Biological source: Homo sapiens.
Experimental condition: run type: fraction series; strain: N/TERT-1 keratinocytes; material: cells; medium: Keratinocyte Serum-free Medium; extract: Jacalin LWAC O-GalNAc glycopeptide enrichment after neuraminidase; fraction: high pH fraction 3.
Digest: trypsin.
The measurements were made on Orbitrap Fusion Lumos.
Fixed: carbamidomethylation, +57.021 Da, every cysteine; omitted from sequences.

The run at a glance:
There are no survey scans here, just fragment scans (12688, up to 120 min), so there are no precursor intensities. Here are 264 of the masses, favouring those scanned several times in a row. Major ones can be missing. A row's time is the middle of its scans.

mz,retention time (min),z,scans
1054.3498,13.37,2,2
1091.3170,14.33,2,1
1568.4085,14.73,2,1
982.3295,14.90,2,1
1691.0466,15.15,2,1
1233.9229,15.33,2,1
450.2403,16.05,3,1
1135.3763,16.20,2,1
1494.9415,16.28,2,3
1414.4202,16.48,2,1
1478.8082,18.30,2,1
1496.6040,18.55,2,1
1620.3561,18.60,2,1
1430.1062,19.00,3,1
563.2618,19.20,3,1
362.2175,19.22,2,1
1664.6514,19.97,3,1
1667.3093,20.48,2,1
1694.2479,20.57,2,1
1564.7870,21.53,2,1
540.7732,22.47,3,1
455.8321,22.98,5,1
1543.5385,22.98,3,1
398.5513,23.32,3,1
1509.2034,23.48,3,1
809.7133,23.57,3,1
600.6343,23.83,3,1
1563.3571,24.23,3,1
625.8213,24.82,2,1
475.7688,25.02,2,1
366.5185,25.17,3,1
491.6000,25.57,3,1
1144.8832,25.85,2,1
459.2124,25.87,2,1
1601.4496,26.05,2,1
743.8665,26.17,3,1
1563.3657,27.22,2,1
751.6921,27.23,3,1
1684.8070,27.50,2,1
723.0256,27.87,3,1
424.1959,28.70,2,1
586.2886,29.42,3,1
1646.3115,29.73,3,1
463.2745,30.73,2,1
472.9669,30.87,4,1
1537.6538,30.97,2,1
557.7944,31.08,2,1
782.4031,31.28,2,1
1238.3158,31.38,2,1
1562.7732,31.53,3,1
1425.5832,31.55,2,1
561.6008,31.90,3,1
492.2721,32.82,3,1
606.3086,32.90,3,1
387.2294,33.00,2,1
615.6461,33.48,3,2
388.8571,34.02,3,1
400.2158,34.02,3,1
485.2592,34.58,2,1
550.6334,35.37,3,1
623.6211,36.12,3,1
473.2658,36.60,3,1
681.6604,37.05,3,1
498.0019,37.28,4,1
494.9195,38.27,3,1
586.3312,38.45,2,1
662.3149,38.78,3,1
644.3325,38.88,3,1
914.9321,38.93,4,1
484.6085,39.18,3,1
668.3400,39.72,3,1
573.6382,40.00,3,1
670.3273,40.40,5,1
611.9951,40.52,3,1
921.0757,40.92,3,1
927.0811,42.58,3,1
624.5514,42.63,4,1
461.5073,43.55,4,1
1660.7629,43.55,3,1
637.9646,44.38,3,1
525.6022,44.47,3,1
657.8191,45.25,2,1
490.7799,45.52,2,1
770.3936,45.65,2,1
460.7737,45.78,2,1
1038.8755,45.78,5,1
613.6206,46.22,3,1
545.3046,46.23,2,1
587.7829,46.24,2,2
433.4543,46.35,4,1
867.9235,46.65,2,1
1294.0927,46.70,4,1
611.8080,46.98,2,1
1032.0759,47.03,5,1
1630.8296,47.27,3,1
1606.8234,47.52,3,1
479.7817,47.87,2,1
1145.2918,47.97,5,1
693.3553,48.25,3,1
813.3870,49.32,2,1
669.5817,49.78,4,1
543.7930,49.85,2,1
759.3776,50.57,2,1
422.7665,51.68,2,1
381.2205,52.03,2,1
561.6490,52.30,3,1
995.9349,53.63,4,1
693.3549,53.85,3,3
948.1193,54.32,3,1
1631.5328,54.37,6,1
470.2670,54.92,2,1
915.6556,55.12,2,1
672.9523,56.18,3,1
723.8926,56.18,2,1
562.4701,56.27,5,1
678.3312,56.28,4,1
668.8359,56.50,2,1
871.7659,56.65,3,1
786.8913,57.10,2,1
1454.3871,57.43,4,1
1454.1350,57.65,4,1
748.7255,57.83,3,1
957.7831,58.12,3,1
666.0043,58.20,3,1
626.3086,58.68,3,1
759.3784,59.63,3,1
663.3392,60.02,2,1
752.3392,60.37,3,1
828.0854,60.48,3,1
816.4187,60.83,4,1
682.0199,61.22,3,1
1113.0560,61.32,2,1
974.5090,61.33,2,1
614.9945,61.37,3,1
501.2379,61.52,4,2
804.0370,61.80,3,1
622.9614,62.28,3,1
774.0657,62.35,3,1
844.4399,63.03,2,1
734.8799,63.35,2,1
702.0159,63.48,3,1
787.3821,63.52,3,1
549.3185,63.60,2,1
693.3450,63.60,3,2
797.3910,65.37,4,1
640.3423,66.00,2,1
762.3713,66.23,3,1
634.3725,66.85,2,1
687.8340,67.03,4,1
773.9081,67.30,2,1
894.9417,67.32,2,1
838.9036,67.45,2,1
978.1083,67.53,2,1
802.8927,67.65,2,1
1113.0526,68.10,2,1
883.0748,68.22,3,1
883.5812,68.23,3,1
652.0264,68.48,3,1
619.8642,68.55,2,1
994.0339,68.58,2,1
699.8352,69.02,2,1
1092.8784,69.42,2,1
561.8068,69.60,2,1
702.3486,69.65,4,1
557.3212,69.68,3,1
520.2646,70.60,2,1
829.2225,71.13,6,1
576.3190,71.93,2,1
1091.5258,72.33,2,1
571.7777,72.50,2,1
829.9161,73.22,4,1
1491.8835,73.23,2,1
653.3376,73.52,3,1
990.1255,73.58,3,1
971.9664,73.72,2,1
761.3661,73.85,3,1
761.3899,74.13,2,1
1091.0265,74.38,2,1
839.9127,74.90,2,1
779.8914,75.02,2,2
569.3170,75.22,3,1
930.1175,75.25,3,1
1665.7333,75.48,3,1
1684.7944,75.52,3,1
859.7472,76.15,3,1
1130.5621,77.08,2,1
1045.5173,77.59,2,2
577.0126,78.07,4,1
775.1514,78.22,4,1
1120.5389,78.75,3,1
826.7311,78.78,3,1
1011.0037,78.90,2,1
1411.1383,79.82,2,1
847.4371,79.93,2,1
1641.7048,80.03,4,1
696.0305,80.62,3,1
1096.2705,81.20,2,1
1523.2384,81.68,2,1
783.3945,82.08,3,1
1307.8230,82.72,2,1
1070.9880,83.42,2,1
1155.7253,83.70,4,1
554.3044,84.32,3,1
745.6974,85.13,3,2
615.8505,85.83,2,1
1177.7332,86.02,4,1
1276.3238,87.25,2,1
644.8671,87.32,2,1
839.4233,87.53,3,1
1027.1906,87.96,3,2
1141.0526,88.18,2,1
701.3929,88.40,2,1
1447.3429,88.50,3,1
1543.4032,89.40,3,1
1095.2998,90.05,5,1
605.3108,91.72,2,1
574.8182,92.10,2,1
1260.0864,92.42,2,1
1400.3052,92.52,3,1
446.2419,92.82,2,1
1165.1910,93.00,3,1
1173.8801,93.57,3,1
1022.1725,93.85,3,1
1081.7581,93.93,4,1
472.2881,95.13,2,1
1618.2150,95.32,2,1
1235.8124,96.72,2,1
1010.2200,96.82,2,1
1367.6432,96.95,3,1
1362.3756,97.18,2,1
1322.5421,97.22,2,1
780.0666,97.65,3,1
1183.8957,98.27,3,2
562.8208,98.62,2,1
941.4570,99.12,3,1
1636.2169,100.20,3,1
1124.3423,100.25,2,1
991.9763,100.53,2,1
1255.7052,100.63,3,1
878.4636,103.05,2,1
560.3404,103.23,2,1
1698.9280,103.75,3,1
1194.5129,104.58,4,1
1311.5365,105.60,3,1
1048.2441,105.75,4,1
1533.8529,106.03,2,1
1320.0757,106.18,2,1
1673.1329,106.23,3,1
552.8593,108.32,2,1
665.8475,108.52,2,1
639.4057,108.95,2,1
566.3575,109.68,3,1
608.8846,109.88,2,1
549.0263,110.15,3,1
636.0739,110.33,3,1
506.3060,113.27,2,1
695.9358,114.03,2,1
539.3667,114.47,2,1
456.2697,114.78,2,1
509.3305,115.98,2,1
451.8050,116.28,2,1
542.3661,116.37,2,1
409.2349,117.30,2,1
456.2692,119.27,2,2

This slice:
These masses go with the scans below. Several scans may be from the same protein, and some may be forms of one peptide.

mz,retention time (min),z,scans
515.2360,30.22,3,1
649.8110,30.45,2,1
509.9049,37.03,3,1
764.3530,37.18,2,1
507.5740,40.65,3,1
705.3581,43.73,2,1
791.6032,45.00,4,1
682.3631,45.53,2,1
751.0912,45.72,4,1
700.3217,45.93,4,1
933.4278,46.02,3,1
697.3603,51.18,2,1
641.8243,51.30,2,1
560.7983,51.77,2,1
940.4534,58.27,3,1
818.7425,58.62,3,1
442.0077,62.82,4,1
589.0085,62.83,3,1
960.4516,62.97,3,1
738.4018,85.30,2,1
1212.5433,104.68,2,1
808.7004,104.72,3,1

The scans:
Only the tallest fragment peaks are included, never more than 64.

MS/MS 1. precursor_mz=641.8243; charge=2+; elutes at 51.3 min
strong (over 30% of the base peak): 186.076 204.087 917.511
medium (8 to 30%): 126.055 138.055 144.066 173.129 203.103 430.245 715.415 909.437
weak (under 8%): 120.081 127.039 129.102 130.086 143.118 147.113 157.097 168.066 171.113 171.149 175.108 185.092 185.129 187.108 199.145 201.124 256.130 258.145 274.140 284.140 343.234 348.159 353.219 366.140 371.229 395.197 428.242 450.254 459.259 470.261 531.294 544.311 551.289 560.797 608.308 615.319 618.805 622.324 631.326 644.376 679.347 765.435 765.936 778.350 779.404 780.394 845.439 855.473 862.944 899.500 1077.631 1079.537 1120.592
Ranking: {"TTALTPWK, carrying O-linked sugar of composition HexNAc1Hex1 (+365.132 Da) at an undetermined site": "very likely"}
Source protein: Isoform 4 of Neurotrimin (NTM, Q9P121-4)
Fragment ions: 129.102 y1-H2O | 130.086 y1-NH3 | 138.055 ox HexNAc fragment | 144.066 ox HexNAc fragment | 147.113 y1 | 168.066 ox HexNAc-2H2O | 175.108 a2 | 185.092 b2-H2O | 185.129 int AL | 186.076 ox HexNAc-H2O | 203.103 b2 | 204.087 ox HexNAc | 256.130 b3-H2O | 274.140 b3 | 284.140 int PW | 366.140 ox HexHexNAc | 430.245 y3 | 459.259 Y0 2+ | 470.261 b5-H2O | 531.294 y4 | 560.797 Y1 2+ | 644.376 y5 | 715.415 y6 | 917.511 Y0 | 1120.592 Y1

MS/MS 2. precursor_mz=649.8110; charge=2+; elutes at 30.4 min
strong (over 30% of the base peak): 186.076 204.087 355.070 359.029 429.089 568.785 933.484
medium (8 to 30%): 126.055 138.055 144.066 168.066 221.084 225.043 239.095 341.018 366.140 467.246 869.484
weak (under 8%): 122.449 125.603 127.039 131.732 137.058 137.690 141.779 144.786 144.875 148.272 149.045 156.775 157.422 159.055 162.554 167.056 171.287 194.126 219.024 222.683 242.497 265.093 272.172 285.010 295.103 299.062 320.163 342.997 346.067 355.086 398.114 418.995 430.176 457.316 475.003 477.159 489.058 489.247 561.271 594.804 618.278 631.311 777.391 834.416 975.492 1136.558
Ranking: {"VGGSM[+15.9949]LTPR and O-linked sugar of composition HexNAc1Hex1 (+365.132 Da), position not fixed by the fragments": "very likely"}
Source protein: Receptor-type tyrosine-protein phosphatase F (PTPRF, P10586)
Fragment ions: 138.055 ox HexNAc fragment | 144.066 ox HexNAc fragment | 168.066 ox HexNAc-2H2O | 186.076 ox HexNAc-H2O | 204.087 ox HexNAc | 272.172 y2 | 366.140 ox HexHexNAc | 430.176 b5-H2O | 467.246 Y0 2+ | 561.271 b6 | 568.785 Y1 2+ | 777.391 y7 | 834.416 y8 | 933.484 Y0 | 1136.558 Y1

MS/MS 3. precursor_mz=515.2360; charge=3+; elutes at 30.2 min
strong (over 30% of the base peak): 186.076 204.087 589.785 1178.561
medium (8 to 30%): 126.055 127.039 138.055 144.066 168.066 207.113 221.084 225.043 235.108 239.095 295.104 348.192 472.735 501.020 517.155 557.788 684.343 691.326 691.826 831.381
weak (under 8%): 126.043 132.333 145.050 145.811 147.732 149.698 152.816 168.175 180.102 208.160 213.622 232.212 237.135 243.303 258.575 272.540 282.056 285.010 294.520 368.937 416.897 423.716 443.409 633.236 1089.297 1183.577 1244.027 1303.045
Ranking: no confident match

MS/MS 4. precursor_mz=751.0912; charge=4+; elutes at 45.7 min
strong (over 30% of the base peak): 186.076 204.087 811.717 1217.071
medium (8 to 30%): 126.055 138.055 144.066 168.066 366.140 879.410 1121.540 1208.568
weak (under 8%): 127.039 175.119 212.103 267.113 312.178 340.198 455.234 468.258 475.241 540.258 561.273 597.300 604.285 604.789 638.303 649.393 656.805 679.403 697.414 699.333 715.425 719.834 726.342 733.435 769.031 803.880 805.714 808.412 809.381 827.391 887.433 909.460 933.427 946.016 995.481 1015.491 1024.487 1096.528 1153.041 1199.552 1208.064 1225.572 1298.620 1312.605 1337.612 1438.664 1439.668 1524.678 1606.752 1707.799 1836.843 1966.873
Ranking: {"GAPNKEETPATESPDTGLYYHR, carrying O-linked sugar of composition HexNAc2Hex1 (+568.212 Da) at an undetermined site": "very likely"}
Source protein: Nucleobindin-1 (NUCB1, Q02818)
Fragment ions: 138.055 ox HexNAc fragment | 144.066 ox HexNAc fragment | 168.066 ox HexNAc-2H2O | 175.119 y1 | 186.076 ox HexNAc-H2O | 204.087 ox HexNAc | 212.103 int PN | 312.178 y2 | 340.198 int PNK | 366.140 ox HexHexNAc | 455.234 y7 2+ | 468.258 b5 | 475.241 y3 | 540.258 b11-NH3 2+ | 561.273 y9 2+ | 597.300 b6 | 604.285 b12-H2O 2+ | 604.789 y10 2+ | 638.303 y4 | 656.805 b13 2+ | 699.333 int PNKEET | 719.834 y12 2+ | 726.342 b7 | 769.031 y20 3+ | 803.880 y14 2+ | 808.412 y6 | 809.381 b8-H2O | 811.717 Y0 3+ | 827.391 b8 | 879.410 Y1 3+ | 909.460 y7 | 995.481 b10 | 1024.487 y8 | 1096.528 b11 | 1121.540 y9 | 1153.041 y20 2+ | 1208.568 y10 | 1217.071 Y0 2+ | 1225.572 b12 | 1312.605 b13 | 1337.612 y11 | 1438.664 y12 | 1439.668 y12 iso1 | 1524.678 b15 | 1606.752 y14 | 1707.799 y15 | 1836.843 y16

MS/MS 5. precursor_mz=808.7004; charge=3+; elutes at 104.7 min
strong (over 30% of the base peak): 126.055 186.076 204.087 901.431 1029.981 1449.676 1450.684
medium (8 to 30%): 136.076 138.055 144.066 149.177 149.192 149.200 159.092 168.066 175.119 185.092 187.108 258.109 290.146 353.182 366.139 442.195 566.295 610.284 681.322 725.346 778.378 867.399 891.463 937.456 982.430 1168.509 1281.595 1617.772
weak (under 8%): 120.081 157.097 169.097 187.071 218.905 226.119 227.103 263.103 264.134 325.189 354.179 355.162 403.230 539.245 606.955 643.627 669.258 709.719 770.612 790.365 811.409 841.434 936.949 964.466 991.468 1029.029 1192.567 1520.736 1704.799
Ranking: {"GEAPS[+365.1322]PAPALWDWDYLDR": "very likely"}
Source protein: Transmembrane protein 44 (TMEM44, Q2T9K0)
Fragment ions: 136.076 imm. Y | 138.055 ox HexNAc fragment | 144.066 ox HexNAc fragment | 157.097 int PS-CO | 159.092 imm. W | 168.066 ox HexNAc-2H2O | 169.097 int AP | 175.119 y1 | 185.092 int PS | 186.076 ox HexNAc-H2O | 187.071 b2 | 204.087 ox HexNAc | 258.109 b3 | 290.146 y2 | 353.182 int APSP | 355.162 b4 | 366.139 ox HexHexNAc | 403.230 y3 | 442.195 b5 | 539.245 b6 | 566.295 y4 | 610.284 b7 | 681.322 y5 | 725.346 y11 2+ | 778.378 b9 | 867.399 y6 | 891.463 b10 | 901.431 y15 2+ | 936.949 y16 2+ | 937.456 y16 2+ iso1 | 982.430 y7 | 1029.981 Y0 2+ | 1168.509 y8 | 1192.567 b12 | 1281.595 y9 | 1449.676 y11 | 1450.684 y11 iso1 | 1617.772 y13 | 1704.799 y14

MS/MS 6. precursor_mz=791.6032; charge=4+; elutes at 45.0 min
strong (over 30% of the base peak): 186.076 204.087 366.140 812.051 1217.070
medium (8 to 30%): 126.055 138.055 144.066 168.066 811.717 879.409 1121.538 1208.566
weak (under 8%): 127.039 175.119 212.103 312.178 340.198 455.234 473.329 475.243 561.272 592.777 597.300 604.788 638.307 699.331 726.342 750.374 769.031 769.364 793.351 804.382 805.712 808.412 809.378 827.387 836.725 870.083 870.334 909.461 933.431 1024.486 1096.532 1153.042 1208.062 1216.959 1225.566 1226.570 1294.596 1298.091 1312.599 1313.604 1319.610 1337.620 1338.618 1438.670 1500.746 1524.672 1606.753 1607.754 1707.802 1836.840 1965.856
Ranking: {"GAPNKEETPATESPDTGLYYHR with O-linked sugar of composition HexNAc2Hex2 (+730.264 Da); the site is not settled": "very likely"}
Source protein: Nucleobindin-1 (NUCB1, Q02818)
Fragment ions: 138.055 ox HexNAc fragment | 144.066 ox HexNAc fragment | 168.066 ox HexNAc-2H2O | 175.119 y1 | 186.076 ox HexNAc-H2O | 204.087 ox HexNAc | 212.103 int PN | 312.178 y2 | 340.198 int PNK | 366.140 ox HexHexNAc | 455.234 y7 2+ | 475.243 y3 | 561.272 y9 2+ | 597.300 b6 | 604.788 y10 2+ | 638.307 y4 | 699.331 int PNKEET | 726.342 b7 | 769.031 y20 3+ | 769.364 y20 3+ iso1 | 808.412 y6 | 809.378 b8-H2O | 811.717 Y0 3+ | 812.051 Y0 3+ iso1 | 827.387 b8 | 879.409 Y1 3+ | 909.461 y7 | 1024.486 y8 | 1096.532 b11 | 1121.538 y9 | 1153.042 y20 2+ | 1208.566 y10 | 1217.070 Y0 2+ | 1225.566 b12 | 1226.570 b12 iso1 | 1294.596 b13-H2O | 1312.599 b13 | 1313.604 b13 iso1 | 1319.610 y11-H2O | 1337.620 y11 | 1338.618 y11 iso1 | 1438.670 y12 | 1524.672 b15 | 1606.753 y14 | 1607.754 y14 iso1 | 1707.802 y15 | 1836.840 y16

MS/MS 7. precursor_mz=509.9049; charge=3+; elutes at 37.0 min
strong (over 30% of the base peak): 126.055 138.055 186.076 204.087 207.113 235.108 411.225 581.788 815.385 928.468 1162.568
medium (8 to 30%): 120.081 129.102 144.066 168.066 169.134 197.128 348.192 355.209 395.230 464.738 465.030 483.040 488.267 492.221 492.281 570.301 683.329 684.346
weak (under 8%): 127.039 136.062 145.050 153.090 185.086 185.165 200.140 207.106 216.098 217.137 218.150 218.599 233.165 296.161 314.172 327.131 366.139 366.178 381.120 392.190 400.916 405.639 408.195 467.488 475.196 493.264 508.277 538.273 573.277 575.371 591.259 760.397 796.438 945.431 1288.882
Ranking: {"SFLMNSQHAK + O-linked sugar of composition HexNAc1Hex1 (+365.132 Da) (site open)": "very likely"}
Source protein: N-acetylglucosamine-1-phosphotransferase subunits alpha/beta (GNPTAB, Q3T906)
Fragment ions: 120.081 imm. F | 129.102 y1-H2O | 138.055 ox HexNAc fragment | 144.066 ox HexNAc fragment | 168.066 ox HexNAc-2H2O | 186.076 ox HexNAc-H2O | 200.140 y2-H2O | 204.087 ox HexNAc | 207.113 a2 | 216.098 int SQ | 218.150 y2 | 235.108 b2 | 348.192 b3 | 355.209 y3 | 366.139 ox HexHexNAc | 408.195 y7 2+ | 464.738 y8 2+ | 538.273 y9 2+ | 570.301 y5 | 581.788 Y0 2+ | 683.329 Y1 2+ | 684.346 y6 | 815.385 y7 | 928.468 y8 | 945.431 b8 | 1162.568 Y0

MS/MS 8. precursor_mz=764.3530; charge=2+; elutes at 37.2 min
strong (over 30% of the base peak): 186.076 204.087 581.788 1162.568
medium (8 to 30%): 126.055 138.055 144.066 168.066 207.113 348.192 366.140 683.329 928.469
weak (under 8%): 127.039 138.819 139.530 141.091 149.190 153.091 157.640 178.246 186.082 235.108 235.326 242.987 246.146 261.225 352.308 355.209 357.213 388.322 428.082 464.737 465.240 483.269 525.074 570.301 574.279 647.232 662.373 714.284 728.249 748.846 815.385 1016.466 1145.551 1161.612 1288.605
Ranking: {"SFLMNSQHAK with O-linked sugar of composition HexNAc1Hex1 (+365.132 Da); the site is not settled": "very likely"}
Source protein: N-acetylglucosamine-1-phosphotransferase subunits alpha/beta (GNPTAB, Q3T906)
Fragment ions: 138.055 ox HexNAc fragment | 144.066 ox HexNAc fragment | 168.066 ox HexNAc-2H2O | 186.076 ox HexNAc-H2O | 204.087 ox HexNAc | 207.113 a2 | 235.108 b2 | 348.192 b3 | 355.209 y3 | 366.140 ox HexHexNAc | 464.737 y8 2+ | 483.269 y4 | 570.301 y5 | 581.788 Y0 2+ | 683.329 Y1 2+ | 815.385 y7 | 928.469 y8 | 1016.466 b9 | 1162.568 Y0

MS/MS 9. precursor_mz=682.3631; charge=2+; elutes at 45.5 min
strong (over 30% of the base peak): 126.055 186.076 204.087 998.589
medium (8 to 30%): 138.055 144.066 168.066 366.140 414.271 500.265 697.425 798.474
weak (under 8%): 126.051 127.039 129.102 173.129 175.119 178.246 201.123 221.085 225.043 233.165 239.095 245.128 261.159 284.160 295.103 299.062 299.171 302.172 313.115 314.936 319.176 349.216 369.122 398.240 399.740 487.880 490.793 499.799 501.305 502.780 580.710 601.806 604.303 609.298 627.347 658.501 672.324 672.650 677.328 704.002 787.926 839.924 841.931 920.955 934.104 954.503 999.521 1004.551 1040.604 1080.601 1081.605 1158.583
Ranking: {"TVTPVSPLGK with O-linked sugar of composition HexNAc1Hex1 (+365.132 Da) (unlocalised)": "very likely"}
Source protein: UL16-binding protein 2 (ULBP2, Q9BZM5) (or a close relative)
Fragment ions: 129.102 y1-H2O | 138.055 ox HexNAc fragment | 144.066 ox HexNAc fragment | 168.066 ox HexNAc-2H2O | 173.129 a2 | 186.076 ox HexNAc-H2O | 201.123 b2 | 204.087 ox HexNAc | 284.160 b3-H2O | 302.172 b3 | 349.216 y7 2+ | 366.140 ox HexHexNAc | 399.740 y8 2+ | 414.271 y4 | 499.799 Y0 2+ | 501.305 y5 | 697.425 y7 | 798.474 y8 | 998.589 Y0

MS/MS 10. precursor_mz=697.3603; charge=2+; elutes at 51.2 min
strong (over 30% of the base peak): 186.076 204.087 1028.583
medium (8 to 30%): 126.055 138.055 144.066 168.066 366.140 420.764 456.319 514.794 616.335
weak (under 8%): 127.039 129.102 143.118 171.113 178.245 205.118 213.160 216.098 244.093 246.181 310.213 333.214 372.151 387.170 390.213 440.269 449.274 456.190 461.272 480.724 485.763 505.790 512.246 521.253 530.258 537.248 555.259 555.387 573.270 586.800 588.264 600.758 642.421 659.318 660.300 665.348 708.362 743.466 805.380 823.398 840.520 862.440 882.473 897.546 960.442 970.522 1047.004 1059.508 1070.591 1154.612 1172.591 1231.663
Ranking: {"MGPTSVPLVK with O-linked sugar of composition HexNAc1Hex1 (+365.132 Da); the site is not settled": "very likely"}
Source protein: Sphingosine 1-phosphate receptor 1 (S1PR1, P21453)
Fragment ions: 129.102 y1-H2O | 138.055 ox HexNAc fragment | 144.066 ox HexNAc fragment | 168.066 ox HexNAc-2H2O | 186.076 ox HexNAc-H2O | 204.087 ox HexNAc | 213.160 int LV | 246.181 y2 | 310.213 int VPL | 366.140 ox HexHexNAc | 387.170 b4 | 420.764 y8 2+ | 440.269 y9-H2O 2+ | 449.274 y9 2+ | 456.190 b5-H2O | 456.319 y4 | 514.794 Y0 2+ | 555.259 b6-H2O | 555.387 y5 | 573.270 b6 | 616.335 Y1 2+ | 642.421 y6 | 743.466 y7 | 840.520 y8 | 882.473 b9 | 897.546 y9 | 1028.583 Y0 | 1231.663 Y1

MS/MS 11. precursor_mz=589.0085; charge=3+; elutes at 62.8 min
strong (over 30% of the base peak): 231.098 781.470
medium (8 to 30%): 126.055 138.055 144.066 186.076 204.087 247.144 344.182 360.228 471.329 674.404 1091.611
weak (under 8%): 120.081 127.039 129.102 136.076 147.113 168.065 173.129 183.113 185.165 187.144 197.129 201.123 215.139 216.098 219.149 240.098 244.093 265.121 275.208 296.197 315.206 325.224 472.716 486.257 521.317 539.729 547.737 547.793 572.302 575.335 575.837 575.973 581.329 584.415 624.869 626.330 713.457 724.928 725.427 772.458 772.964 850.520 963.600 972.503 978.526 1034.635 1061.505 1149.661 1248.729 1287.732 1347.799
Ranking: {"IT[+203.0794]VVDALHEIPVKK": "very likely"}
Source protein: Insulin-like growth factor-binding protein 7 (IGFBP7, Q16270)
Fragment ions: 129.102 y1-H2O | 138.055 ox HexNAc fragment | 144.066 ox HexNAc fragment | 147.113 y1 | 168.065 ox HexNAc-2H2O | 173.129 int TV-CO | 183.113 int TV-H2O | 186.076 ox HexNAc-H2O | 187.144 a2 | 197.129 b2-H2O | 201.123 int TV | 204.087 ox HexNAc | 215.139 b2 | 275.208 y2 | 296.197 b3-H2O | 325.224 int PVK | 471.329 y4 | 521.317 Y0 3+ | 575.335 y10 2+ | 575.837 y10 2+ iso1 | 581.329 b6-H2O | 584.415 y5 | 624.869 y11 2+ | 674.404 y12 2+ | 713.457 y6 | 724.928 y13 2+ | 725.427 y13 2+ iso1 | 781.470 Y0 2+ | 850.520 y7 | 963.600 y8 | 978.526 b9 | 1034.635 y9 | 1091.611 b10 | 1149.661 y10 | 1248.729 y11 | 1287.732 b12 | 1347.799 y12

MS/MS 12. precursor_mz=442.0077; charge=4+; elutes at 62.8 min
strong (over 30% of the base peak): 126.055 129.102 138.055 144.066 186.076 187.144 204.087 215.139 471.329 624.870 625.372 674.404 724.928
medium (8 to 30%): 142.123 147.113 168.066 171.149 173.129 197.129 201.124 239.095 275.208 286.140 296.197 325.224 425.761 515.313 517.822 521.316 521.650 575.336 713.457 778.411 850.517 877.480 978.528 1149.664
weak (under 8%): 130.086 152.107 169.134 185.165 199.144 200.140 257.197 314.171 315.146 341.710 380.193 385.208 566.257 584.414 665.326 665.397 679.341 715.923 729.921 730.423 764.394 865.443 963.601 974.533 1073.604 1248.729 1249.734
Ranking: {"IT[+203.0794]VVDALHEIPVKK": "very likely"}
Source protein: Insulin-like growth factor-binding protein 7 (IGFBP7, Q16270)
Fragment ions: 129.102 y1-H2O | 130.086 y1-NH3 | 138.055 ox HexNAc fragment | 144.066 ox HexNAc fragment | 147.113 y1 | 168.066 ox HexNAc-2H2O | 171.149 int VV-CO | 173.129 int TV-CO | 186.076 ox HexNAc-H2O | 187.144 a2 | 197.129 b2-H2O | 199.144 int VV | 201.124 int TV | 204.087 ox HexNAc | 215.139 b2 | 257.197 y2-H2O | 275.208 y2 | 286.140 int VDA | 296.197 b3-H2O | 314.171 int VVD | 325.224 int PVK | 380.193 int LHE | 385.208 int VVDA | 425.761 y7 2+ | 471.329 y4 | 517.822 y9 2+ | 521.316 Y0 3+ | 521.650 Y0 3+ iso1 | 575.336 y10 2+ | 584.414 y5 | 624.870 y11 2+ | 625.372 y11 2+ iso1 | 665.397 y12-H2O 2+ | 674.404 y12 2+ | 713.457 y6 | 715.923 y13-H2O 2+ | 724.928 y13 2+ | 850.517 y7 | 963.601 y8 | 978.528 b9 | 1073.604 b10-H2O | 1149.664 y10 | 1248.729 y11 | 1249.734 y11 iso1

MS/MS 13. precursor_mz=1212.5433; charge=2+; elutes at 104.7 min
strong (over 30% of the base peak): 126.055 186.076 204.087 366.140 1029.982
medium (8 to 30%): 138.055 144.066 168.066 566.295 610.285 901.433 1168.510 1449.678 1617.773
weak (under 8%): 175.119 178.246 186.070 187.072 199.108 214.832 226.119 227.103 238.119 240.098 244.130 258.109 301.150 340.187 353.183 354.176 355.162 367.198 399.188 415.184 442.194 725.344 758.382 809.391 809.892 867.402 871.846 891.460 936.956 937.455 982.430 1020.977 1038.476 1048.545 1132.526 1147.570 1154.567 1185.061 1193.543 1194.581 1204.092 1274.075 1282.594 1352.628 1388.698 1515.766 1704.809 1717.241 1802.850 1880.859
Ranking: {"GEAPS[+365.1322]PAPALWDWDYLDR": "very likely"}
Source protein: Transmembrane protein 44 (TMEM44, Q2T9K0)
Fragment ions: 138.055 ox HexNAc fragment | 144.066 ox HexNAc fragment | 168.066 ox HexNAc-2H2O | 175.119 y1 | 186.076 ox HexNAc-H2O | 187.072 b2 | 204.087 ox HexNAc | 240.098 b3-H2O | 258.109 b3 | 353.183 int APSP | 355.162 b4 | 366.140 ox HexHexNAc | 442.194 b5 | 566.295 y4 | 610.285 b7 | 725.344 y11 2+ | 809.391 y13 2+ | 809.892 y13 2+ iso1 | 867.402 y6 | 891.460 b10 | 901.433 y15 2+ | 936.956 y16 2+ | 937.455 y16 2+ iso1 | 982.430 y7 | 1029.982 Y0 2+ | 1168.510 y8 | 1352.628 y10 | 1449.678 y11 | 1617.773 y13 | 1704.809 y14

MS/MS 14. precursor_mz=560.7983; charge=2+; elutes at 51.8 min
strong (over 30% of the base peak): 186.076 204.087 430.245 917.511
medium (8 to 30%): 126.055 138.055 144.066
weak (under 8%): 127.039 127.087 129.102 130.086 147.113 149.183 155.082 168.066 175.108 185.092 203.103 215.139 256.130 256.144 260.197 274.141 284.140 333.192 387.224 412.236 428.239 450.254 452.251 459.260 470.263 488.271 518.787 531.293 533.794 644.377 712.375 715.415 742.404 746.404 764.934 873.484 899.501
Ranking: {"TTALTPWK + O-linked sugar of composition HexNAc1 (+203.079 Da) (site open)": "very likely"}
Source protein: Isoform 4 of Neurotrimin (NTM, Q9P121-4)
Fragment ions: 129.102 y1-H2O | 130.086 y1-NH3 | 138.055 ox HexNAc fragment | 144.066 ox HexNAc fragment | 147.113 y1 | 168.066 ox HexNAc-2H2O | 175.108 a2 | 185.092 b2-H2O | 186.076 ox HexNAc-H2O | 203.103 b2 | 204.087 ox HexNAc | 215.139 int LT | 256.130 b3-H2O | 256.144 int PW-CO | 274.141 b3 | 284.140 int PW | 333.192 y2 | 387.224 b4 | 412.236 y3-H2O | 430.245 y3 | 459.260 Y0 2+ | 470.263 b5-H2O | 488.271 b5 | 531.293 y4 | 644.377 y5 | 715.415 y6 | 917.511 Y0

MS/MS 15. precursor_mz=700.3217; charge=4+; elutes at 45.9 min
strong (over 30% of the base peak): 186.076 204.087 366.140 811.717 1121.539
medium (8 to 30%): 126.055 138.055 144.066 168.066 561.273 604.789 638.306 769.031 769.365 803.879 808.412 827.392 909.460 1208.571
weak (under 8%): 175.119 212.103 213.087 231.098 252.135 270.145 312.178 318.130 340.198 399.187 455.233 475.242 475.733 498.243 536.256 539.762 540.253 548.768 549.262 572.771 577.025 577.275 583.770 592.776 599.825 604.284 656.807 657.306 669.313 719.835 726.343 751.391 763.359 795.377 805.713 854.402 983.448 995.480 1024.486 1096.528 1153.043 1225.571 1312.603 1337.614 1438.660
Ranking: {"GAPNKEETPATESPDTGLYYHR and O-linked sugar of composition HexNAc1Hex1 (+365.132 Da), position not fixed by the fragments": "very likely"}
Source protein: Nucleobindin-1 (NUCB1, Q02818)
Fragment ions: 138.055 ox HexNAc fragment | 144.066 ox HexNAc fragment | 168.066 ox HexNAc-2H2O | 175.119 y1 | 186.076 ox HexNAc-H2O | 204.087 ox HexNAc | 212.103 int PN | 213.087 int PD | 231.098 int ET | 270.145 y6 3+ | 312.178 y2 | 318.130 int TES | 340.198 int PNK | 366.140 ox HexHexNAc | 399.187 int ETPA | 455.233 y7 2+ | 475.242 y3 | 498.243 b10 2+ | 536.256 y14 3+ | 539.762 b11-H2O 2+ | 540.253 b11-NH3 2+ | 548.768 b11 2+ | 561.273 y9 2+ | 577.025 y20 4+ | 577.275 int LYYH | 604.284 b12-H2O 2+ | 604.789 y10 2+ | 638.306 y4 | 656.807 b13 2+ | 657.306 b13 2+ iso1 | 669.313 y11 2+ | 719.835 y12 2+ | 726.343 b7 | 751.391 y5 | 769.031 y20 3+ | 769.365 y20 3+ iso1 | 803.879 y14 2+ | 808.412 y6 | 811.717 Y0 3+ | 827.392 b8 | 854.402 y15 2+ | 909.460 y7 | 983.448 y17 2+ | 995.480 b10 | 1024.486 y8 | 1096.528 b11 | 1121.539 y9 | 1153.043 y20 2+ | 1208.571 y10 | 1225.571 b12 | 1312.603 b13 | 1337.614 y11 | 1438.660 y12

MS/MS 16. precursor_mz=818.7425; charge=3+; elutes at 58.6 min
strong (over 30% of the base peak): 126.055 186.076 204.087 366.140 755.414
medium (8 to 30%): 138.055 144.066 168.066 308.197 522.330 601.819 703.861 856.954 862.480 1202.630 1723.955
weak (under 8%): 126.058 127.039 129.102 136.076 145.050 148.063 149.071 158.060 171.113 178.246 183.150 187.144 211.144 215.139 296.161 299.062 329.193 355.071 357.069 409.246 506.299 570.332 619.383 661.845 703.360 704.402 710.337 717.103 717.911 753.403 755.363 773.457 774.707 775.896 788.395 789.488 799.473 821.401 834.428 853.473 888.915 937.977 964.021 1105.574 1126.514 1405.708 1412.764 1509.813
Ranking: {"TLPPLPPGPTPAQQPGR with O-linked sugar of composition HexNAc2Hex2 (+730.264 Da); the site is not settled": "very likely"}
Source protein: Membrane protein FAM174A (FAM174A, Q8TBP5)
Fragment ions: 138.055 ox HexNAc fragment | 144.066 ox HexNAc fragment | 168.066 ox HexNAc-2H2O | 183.150 int LP-CO | 186.076 ox HexNAc-H2O | 187.144 a2 | 204.087 ox HexNAc | 211.144 int LP | 215.139 b2 | 296.161 int PTP | 308.197 int LPP | 329.193 y3 | 366.140 ox HexHexNAc | 409.246 b4 | 522.330 b5 | 601.819 y12 2+ | 619.383 b6 | 753.403 y7 | 755.414 y15 2+ | 773.457 b8 | 862.480 Y0 2+ | 964.021 Y1 2+ | 1105.574 y11 | 1202.630 y12 | 1412.764 y14 | 1509.813 y15 | 1723.955 Y0

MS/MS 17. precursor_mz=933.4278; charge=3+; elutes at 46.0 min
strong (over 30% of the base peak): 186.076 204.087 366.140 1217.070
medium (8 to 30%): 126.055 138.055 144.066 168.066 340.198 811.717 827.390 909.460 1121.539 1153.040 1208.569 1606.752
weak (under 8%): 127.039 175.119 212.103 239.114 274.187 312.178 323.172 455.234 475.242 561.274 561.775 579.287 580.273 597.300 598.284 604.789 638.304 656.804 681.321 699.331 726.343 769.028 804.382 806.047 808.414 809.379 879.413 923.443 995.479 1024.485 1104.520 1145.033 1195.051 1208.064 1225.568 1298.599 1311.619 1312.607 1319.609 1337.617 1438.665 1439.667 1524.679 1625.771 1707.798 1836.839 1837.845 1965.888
Ranking: {"GAPNKEETPATESPDTGLYYHR with O-linked sugar of composition HexNAc1Hex1 (+365.132 Da) (unlocalised)": "very likely"}
Source protein: Nucleobindin-1 (NUCB1, Q02818)
Fragment ions: 138.055 ox HexNAc fragment | 144.066 ox HexNAc fragment | 168.066 ox HexNAc-2H2O | 175.119 y1 | 186.076 ox HexNAc-H2O | 204.087 ox HexNAc | 212.103 int PN | 312.178 y2 | 340.198 int PNK | 366.140 ox HexHexNAc | 455.234 y7 2+ | 475.242 y3 | 561.274 y9 2+ | 561.775 y9 2+ iso1 | 579.287 b6-H2O | 580.273 b6-NH3 | 597.300 b6 | 598.284 int PNKEE | 604.789 y10 2+ | 638.304 y4 | 656.804 b13 2+ | 699.331 int PNKEET | 726.343 b7 | 769.028 y20 3+ | 808.414 y6 | 809.379 b8-H2O | 811.717 Y0 3+ | 827.390 b8 | 879.413 Y1 3+ | 909.460 y7 | 995.479 b10 | 1024.485 y8 | 1104.520 y19 2+ | 1121.539 y9 | 1153.040 y20 2+ | 1208.569 y10 | 1217.070 Y0 2+ | 1225.568 b12 | 1312.607 b13 | 1319.609 y11-H2O | 1337.617 y11 | 1438.665 y12 | 1439.667 y12 iso1 | 1524.679 b15 | 1606.752 y14 | 1707.798 y15 | 1836.839 y16 | 1837.845 y16 iso1 | 1965.888 y17

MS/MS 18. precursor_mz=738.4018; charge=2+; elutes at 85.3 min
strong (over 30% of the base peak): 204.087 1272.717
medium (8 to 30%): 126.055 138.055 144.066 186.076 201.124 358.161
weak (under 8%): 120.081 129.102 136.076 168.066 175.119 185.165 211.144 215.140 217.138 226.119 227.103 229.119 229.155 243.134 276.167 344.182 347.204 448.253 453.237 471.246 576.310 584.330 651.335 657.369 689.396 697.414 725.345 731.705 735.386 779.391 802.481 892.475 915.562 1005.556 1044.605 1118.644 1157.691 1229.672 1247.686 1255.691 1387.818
Ranking: {"DLELLIQTATR with O-linked sugar of composition HexNAc1 (+203.079 Da); the site is not settled": "very likely"}
Source protein: Nucleobindin-1 (NUCB1, Q02818)
Fragment ions: 138.055 ox HexNAc fragment | 144.066 ox HexNAc fragment | 168.066 ox HexNAc-2H2O | 175.119 y1 | 186.076 ox HexNAc-H2O | 201.124 a2 | 204.087 ox HexNAc | 215.140 int LE-CO | 229.119 b2 | 243.134 int LE | 276.167 y2 | 347.204 y3 | 358.161 b3 | 448.253 y4 | 453.237 b4-H2O | 471.246 b4 | 576.310 y5 | 584.330 b5 | 689.396 y6 | 697.414 b6 | 802.481 y7 | 915.562 y8 | 1044.605 y9 | 1157.691 y10 | 1272.717 Y0

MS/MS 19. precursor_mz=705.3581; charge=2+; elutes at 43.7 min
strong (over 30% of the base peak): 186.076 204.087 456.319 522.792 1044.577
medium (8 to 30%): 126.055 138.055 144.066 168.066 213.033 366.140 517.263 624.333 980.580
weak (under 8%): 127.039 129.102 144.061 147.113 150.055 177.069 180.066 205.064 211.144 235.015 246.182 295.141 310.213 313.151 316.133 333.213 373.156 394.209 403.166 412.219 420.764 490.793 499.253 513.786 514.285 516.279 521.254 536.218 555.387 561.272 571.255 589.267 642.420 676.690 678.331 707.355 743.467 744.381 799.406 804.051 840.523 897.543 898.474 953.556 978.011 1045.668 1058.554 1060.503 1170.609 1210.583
Ranking: {"M[+15.9949]GPTSVPLVK with O-linked sugar of composition HexNAc1Hex1 (+365.132 Da); the site is not settled": "very likely"}
Source protein: Sphingosine 1-phosphate receptor 1 (S1PR1, P21453)
Fragment ions: 129.102 y1-H2O | 138.055 ox HexNAc fragment | 144.066 ox HexNAc fragment | 147.113 y1 | 168.066 ox HexNAc-2H2O | 177.069 a2 | 186.076 ox HexNAc-H2O | 204.087 ox HexNAc | 205.064 b2 | 211.144 int PL | 246.182 y2 | 310.213 int VPL | 366.140 ox HexHexNAc | 403.166 b4 | 420.764 y8 2+ | 456.319 y4 | 522.792 Y0 2+ | 555.387 y5 | 561.272 a6 | 571.255 b6-H2O | 589.267 b6 | 624.333 Y1 2+ | 642.420 y6 | 743.467 y7 | 799.406 b8 | 840.523 y8 | 897.543 y9 | 898.474 b9 | 1044.577 Y0

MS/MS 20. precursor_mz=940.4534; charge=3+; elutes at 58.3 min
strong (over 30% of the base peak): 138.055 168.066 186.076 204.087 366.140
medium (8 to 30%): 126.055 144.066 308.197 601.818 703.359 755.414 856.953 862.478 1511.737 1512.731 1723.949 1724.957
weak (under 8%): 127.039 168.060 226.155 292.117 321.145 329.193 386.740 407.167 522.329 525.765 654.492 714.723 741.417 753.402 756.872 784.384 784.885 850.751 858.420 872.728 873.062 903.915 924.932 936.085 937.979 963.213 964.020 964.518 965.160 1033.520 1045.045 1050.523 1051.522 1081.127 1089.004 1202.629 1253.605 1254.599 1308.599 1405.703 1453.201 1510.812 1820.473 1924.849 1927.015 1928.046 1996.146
Ranking: none found

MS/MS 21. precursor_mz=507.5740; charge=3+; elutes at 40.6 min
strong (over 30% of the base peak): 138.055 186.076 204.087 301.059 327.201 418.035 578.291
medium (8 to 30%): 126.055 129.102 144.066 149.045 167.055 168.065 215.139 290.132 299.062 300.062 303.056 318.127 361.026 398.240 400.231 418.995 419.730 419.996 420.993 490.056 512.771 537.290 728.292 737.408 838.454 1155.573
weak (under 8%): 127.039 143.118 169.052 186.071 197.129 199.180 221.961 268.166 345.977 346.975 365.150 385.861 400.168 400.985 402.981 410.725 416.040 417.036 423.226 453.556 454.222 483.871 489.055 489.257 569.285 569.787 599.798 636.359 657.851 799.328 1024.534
Ranking: {"MWTTVHPGAR and O-linked sugar of composition HexNAc1Hex1 (+365.132 Da), position not fixed by the fragments": "very likely"}
Source protein: UL16-binding protein 2 (ULBP2, Q9BZM5) (or a close relative)
Fragment ions: 138.055 ox HexNAc fragment | 144.066 ox HexNAc fragment | 168.065 ox HexNAc-2H2O | 186.076 ox HexNAc-H2O | 204.087 ox HexNAc | 290.132 a2 | 318.127 b2 | 385.861 Y0 3+ | 400.231 y4 | 410.725 y8-H2O 2+ | 419.730 y8 2+ | 453.556 Y1 3+ | 512.771 y9 2+ | 537.290 y5 | 578.291 Y0 2+ | 636.359 y6 | 737.408 y7 | 838.454 y8 | 1024.534 y9 | 1155.573 Y0

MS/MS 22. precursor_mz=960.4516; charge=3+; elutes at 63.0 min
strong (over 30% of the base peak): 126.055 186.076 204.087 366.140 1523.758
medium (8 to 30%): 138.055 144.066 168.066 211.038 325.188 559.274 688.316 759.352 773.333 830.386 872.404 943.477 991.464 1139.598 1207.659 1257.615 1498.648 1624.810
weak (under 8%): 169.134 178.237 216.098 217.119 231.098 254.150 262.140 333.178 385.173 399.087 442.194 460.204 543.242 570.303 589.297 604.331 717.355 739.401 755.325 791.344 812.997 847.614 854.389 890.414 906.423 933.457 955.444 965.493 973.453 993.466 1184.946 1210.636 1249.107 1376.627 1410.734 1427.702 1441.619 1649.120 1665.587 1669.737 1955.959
Ranking: {"TETGATETVTPSEAPVLAAEPEADK and O-linked sugar of composition HexNAc1Hex1 (+365.132 Da), position not fixed by the fragments": "very likely"}
Source protein: Thioredoxin domain-containing protein 5 (TXNDC5, Q8NBS9)
Fragment ions: 138.055 ox HexNAc fragment | 144.066 ox HexNAc fragment | 168.066 ox HexNAc-2H2O | 186.076 ox HexNAc-H2O | 204.087 ox HexNAc | 231.098 b2 | 262.140 y2 | 333.178 y3 | 366.140 ox HexHexNAc | 385.173 int PSEA | 442.194 b5-H2O | 460.204 b5 | 543.242 b6-H2O | 559.274 y5 | 570.303 y11 2+ | 688.316 y6 | 759.352 y7 | 773.333 b8-H2O | 791.344 b8 | 830.386 y8 | 872.404 b9-H2O | 890.414 b9 | 943.477 y9 | 973.453 b10-H2O | 991.464 b10 | 1139.598 y11 | 1210.636 y12 | 1257.615 Y0 2+ | 1523.758 y15 | 1624.810 y16 | 1955.959 b20

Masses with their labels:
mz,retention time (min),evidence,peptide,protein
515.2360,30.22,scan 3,unknown,-
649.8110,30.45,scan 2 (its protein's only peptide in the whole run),"VGGSM[+15.9949]LTPR and O-linked sugar of composition HexNAc1Hex1 (+365.132 Da), position not fixed by the fragments",PTPRF (rests on one peptide)
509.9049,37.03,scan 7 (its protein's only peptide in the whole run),"SFLMNSQHAK and O-linked sugar of composition HexNAc1Hex1 (+365.132 Da), position not fixed by the fragments",GNPTAB (rests on one peptide)
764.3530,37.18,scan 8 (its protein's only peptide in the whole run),"SFLMNSQHAK plus O-linked sugar of composition HexNAc1Hex1 (+365.132 Da), site not determined",GNPTAB (rests on one peptide)
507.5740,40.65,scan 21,MWTTVHPGAR with O-linked sugar of composition HexNAc1Hex1 (+365.132 Da) (unlocalised),ULBP2 (or a close relative)
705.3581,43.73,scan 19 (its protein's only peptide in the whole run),M[+15.9949]GPTSVPLVK with O-linked sugar of composition HexNAc1Hex1 (+365.132 Da); the site is not settled,S1PR1 (rests on one peptide)
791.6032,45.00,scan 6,GAPNKEETPATESPDTGLYYHR with O-linked sugar of composition HexNAc2Hex2 (+730.264 Da); the site is not settled,NUCB1
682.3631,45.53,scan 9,"TVTPVSPLGK and O-linked sugar of composition HexNAc1Hex1 (+365.132 Da), position not fixed by the fragments",ULBP2 (or a close relative)
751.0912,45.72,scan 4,"GAPNKEETPATESPDTGLYYHR and O-linked sugar of composition HexNAc2Hex1 (+568.212 Da), position not fixed by the fragments",NUCB1
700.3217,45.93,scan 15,GAPNKEETPATESPDTGLYYHR with O-linked sugar of composition HexNAc1Hex1 (+365.132 Da); the site is not settled,NUCB1
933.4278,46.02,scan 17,"GAPNKEETPATESPDTGLYYHR plus O-linked sugar of composition HexNAc1Hex1 (+365.132 Da), site not determined",NUCB1
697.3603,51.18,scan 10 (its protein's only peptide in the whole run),"MGPTSVPLVK, carrying O-linked sugar of composition HexNAc1Hex1 (+365.132 Da) at an undetermined site",S1PR1 (rests on one peptide)
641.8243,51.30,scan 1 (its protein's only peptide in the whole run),TTALTPWK + O-linked sugar of composition HexNAc1Hex1 (+365.132 Da) (site open),NTM (rests on one peptide)
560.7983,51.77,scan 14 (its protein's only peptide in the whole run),"TTALTPWK and O-linked sugar of composition HexNAc1 (+203.079 Da), position not fixed by the fragments",NTM (rests on one peptide)
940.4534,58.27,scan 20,unknown,-
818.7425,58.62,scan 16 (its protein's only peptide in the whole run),TLPPLPPGPTPAQQPGR with O-linked sugar of composition HexNAc2Hex2 (+730.264 Da) (unlocalised),FAM174A (rests on one peptide)
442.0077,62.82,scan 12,IT[+203.0794]VVDALHEIPVKK,IGFBP7
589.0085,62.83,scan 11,IT[+203.0794]VVDALHEIPVKK,IGFBP7
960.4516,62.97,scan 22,TETGATETVTPSEAPVLAAEPEADK with O-linked sugar of composition HexNAc1Hex1 (+365.132 Da) (unlocalised),TXNDC5
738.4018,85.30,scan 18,DLELLIQTATR + O-linked sugar of composition HexNAc1 (+203.079 Da) (site open),NUCB1
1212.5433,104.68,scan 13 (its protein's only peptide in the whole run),GEAPS[+365.1322]PAPALWDWDYLDR,TMEM44 (rests on one peptide)
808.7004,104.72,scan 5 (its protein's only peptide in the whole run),GEAPS[+365.1322]PAPALWDWDYLDR,TMEM44 (rests on one peptide)

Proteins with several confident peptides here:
- Scans 4, 6, 15, 17 and 18: 2 peptides of Nucleobindin-1 (NUCB1, Q02818). These scans cover residues 32-53 and 153-163 of its 461 residues.
- Scans 9 and 21: 2 peptides of UL16-binding protein 2 (ULBP2, Q9BZM5). These scans cover residues 70-79 and 157-166 of its 246 residues. Each could also come from a close relative.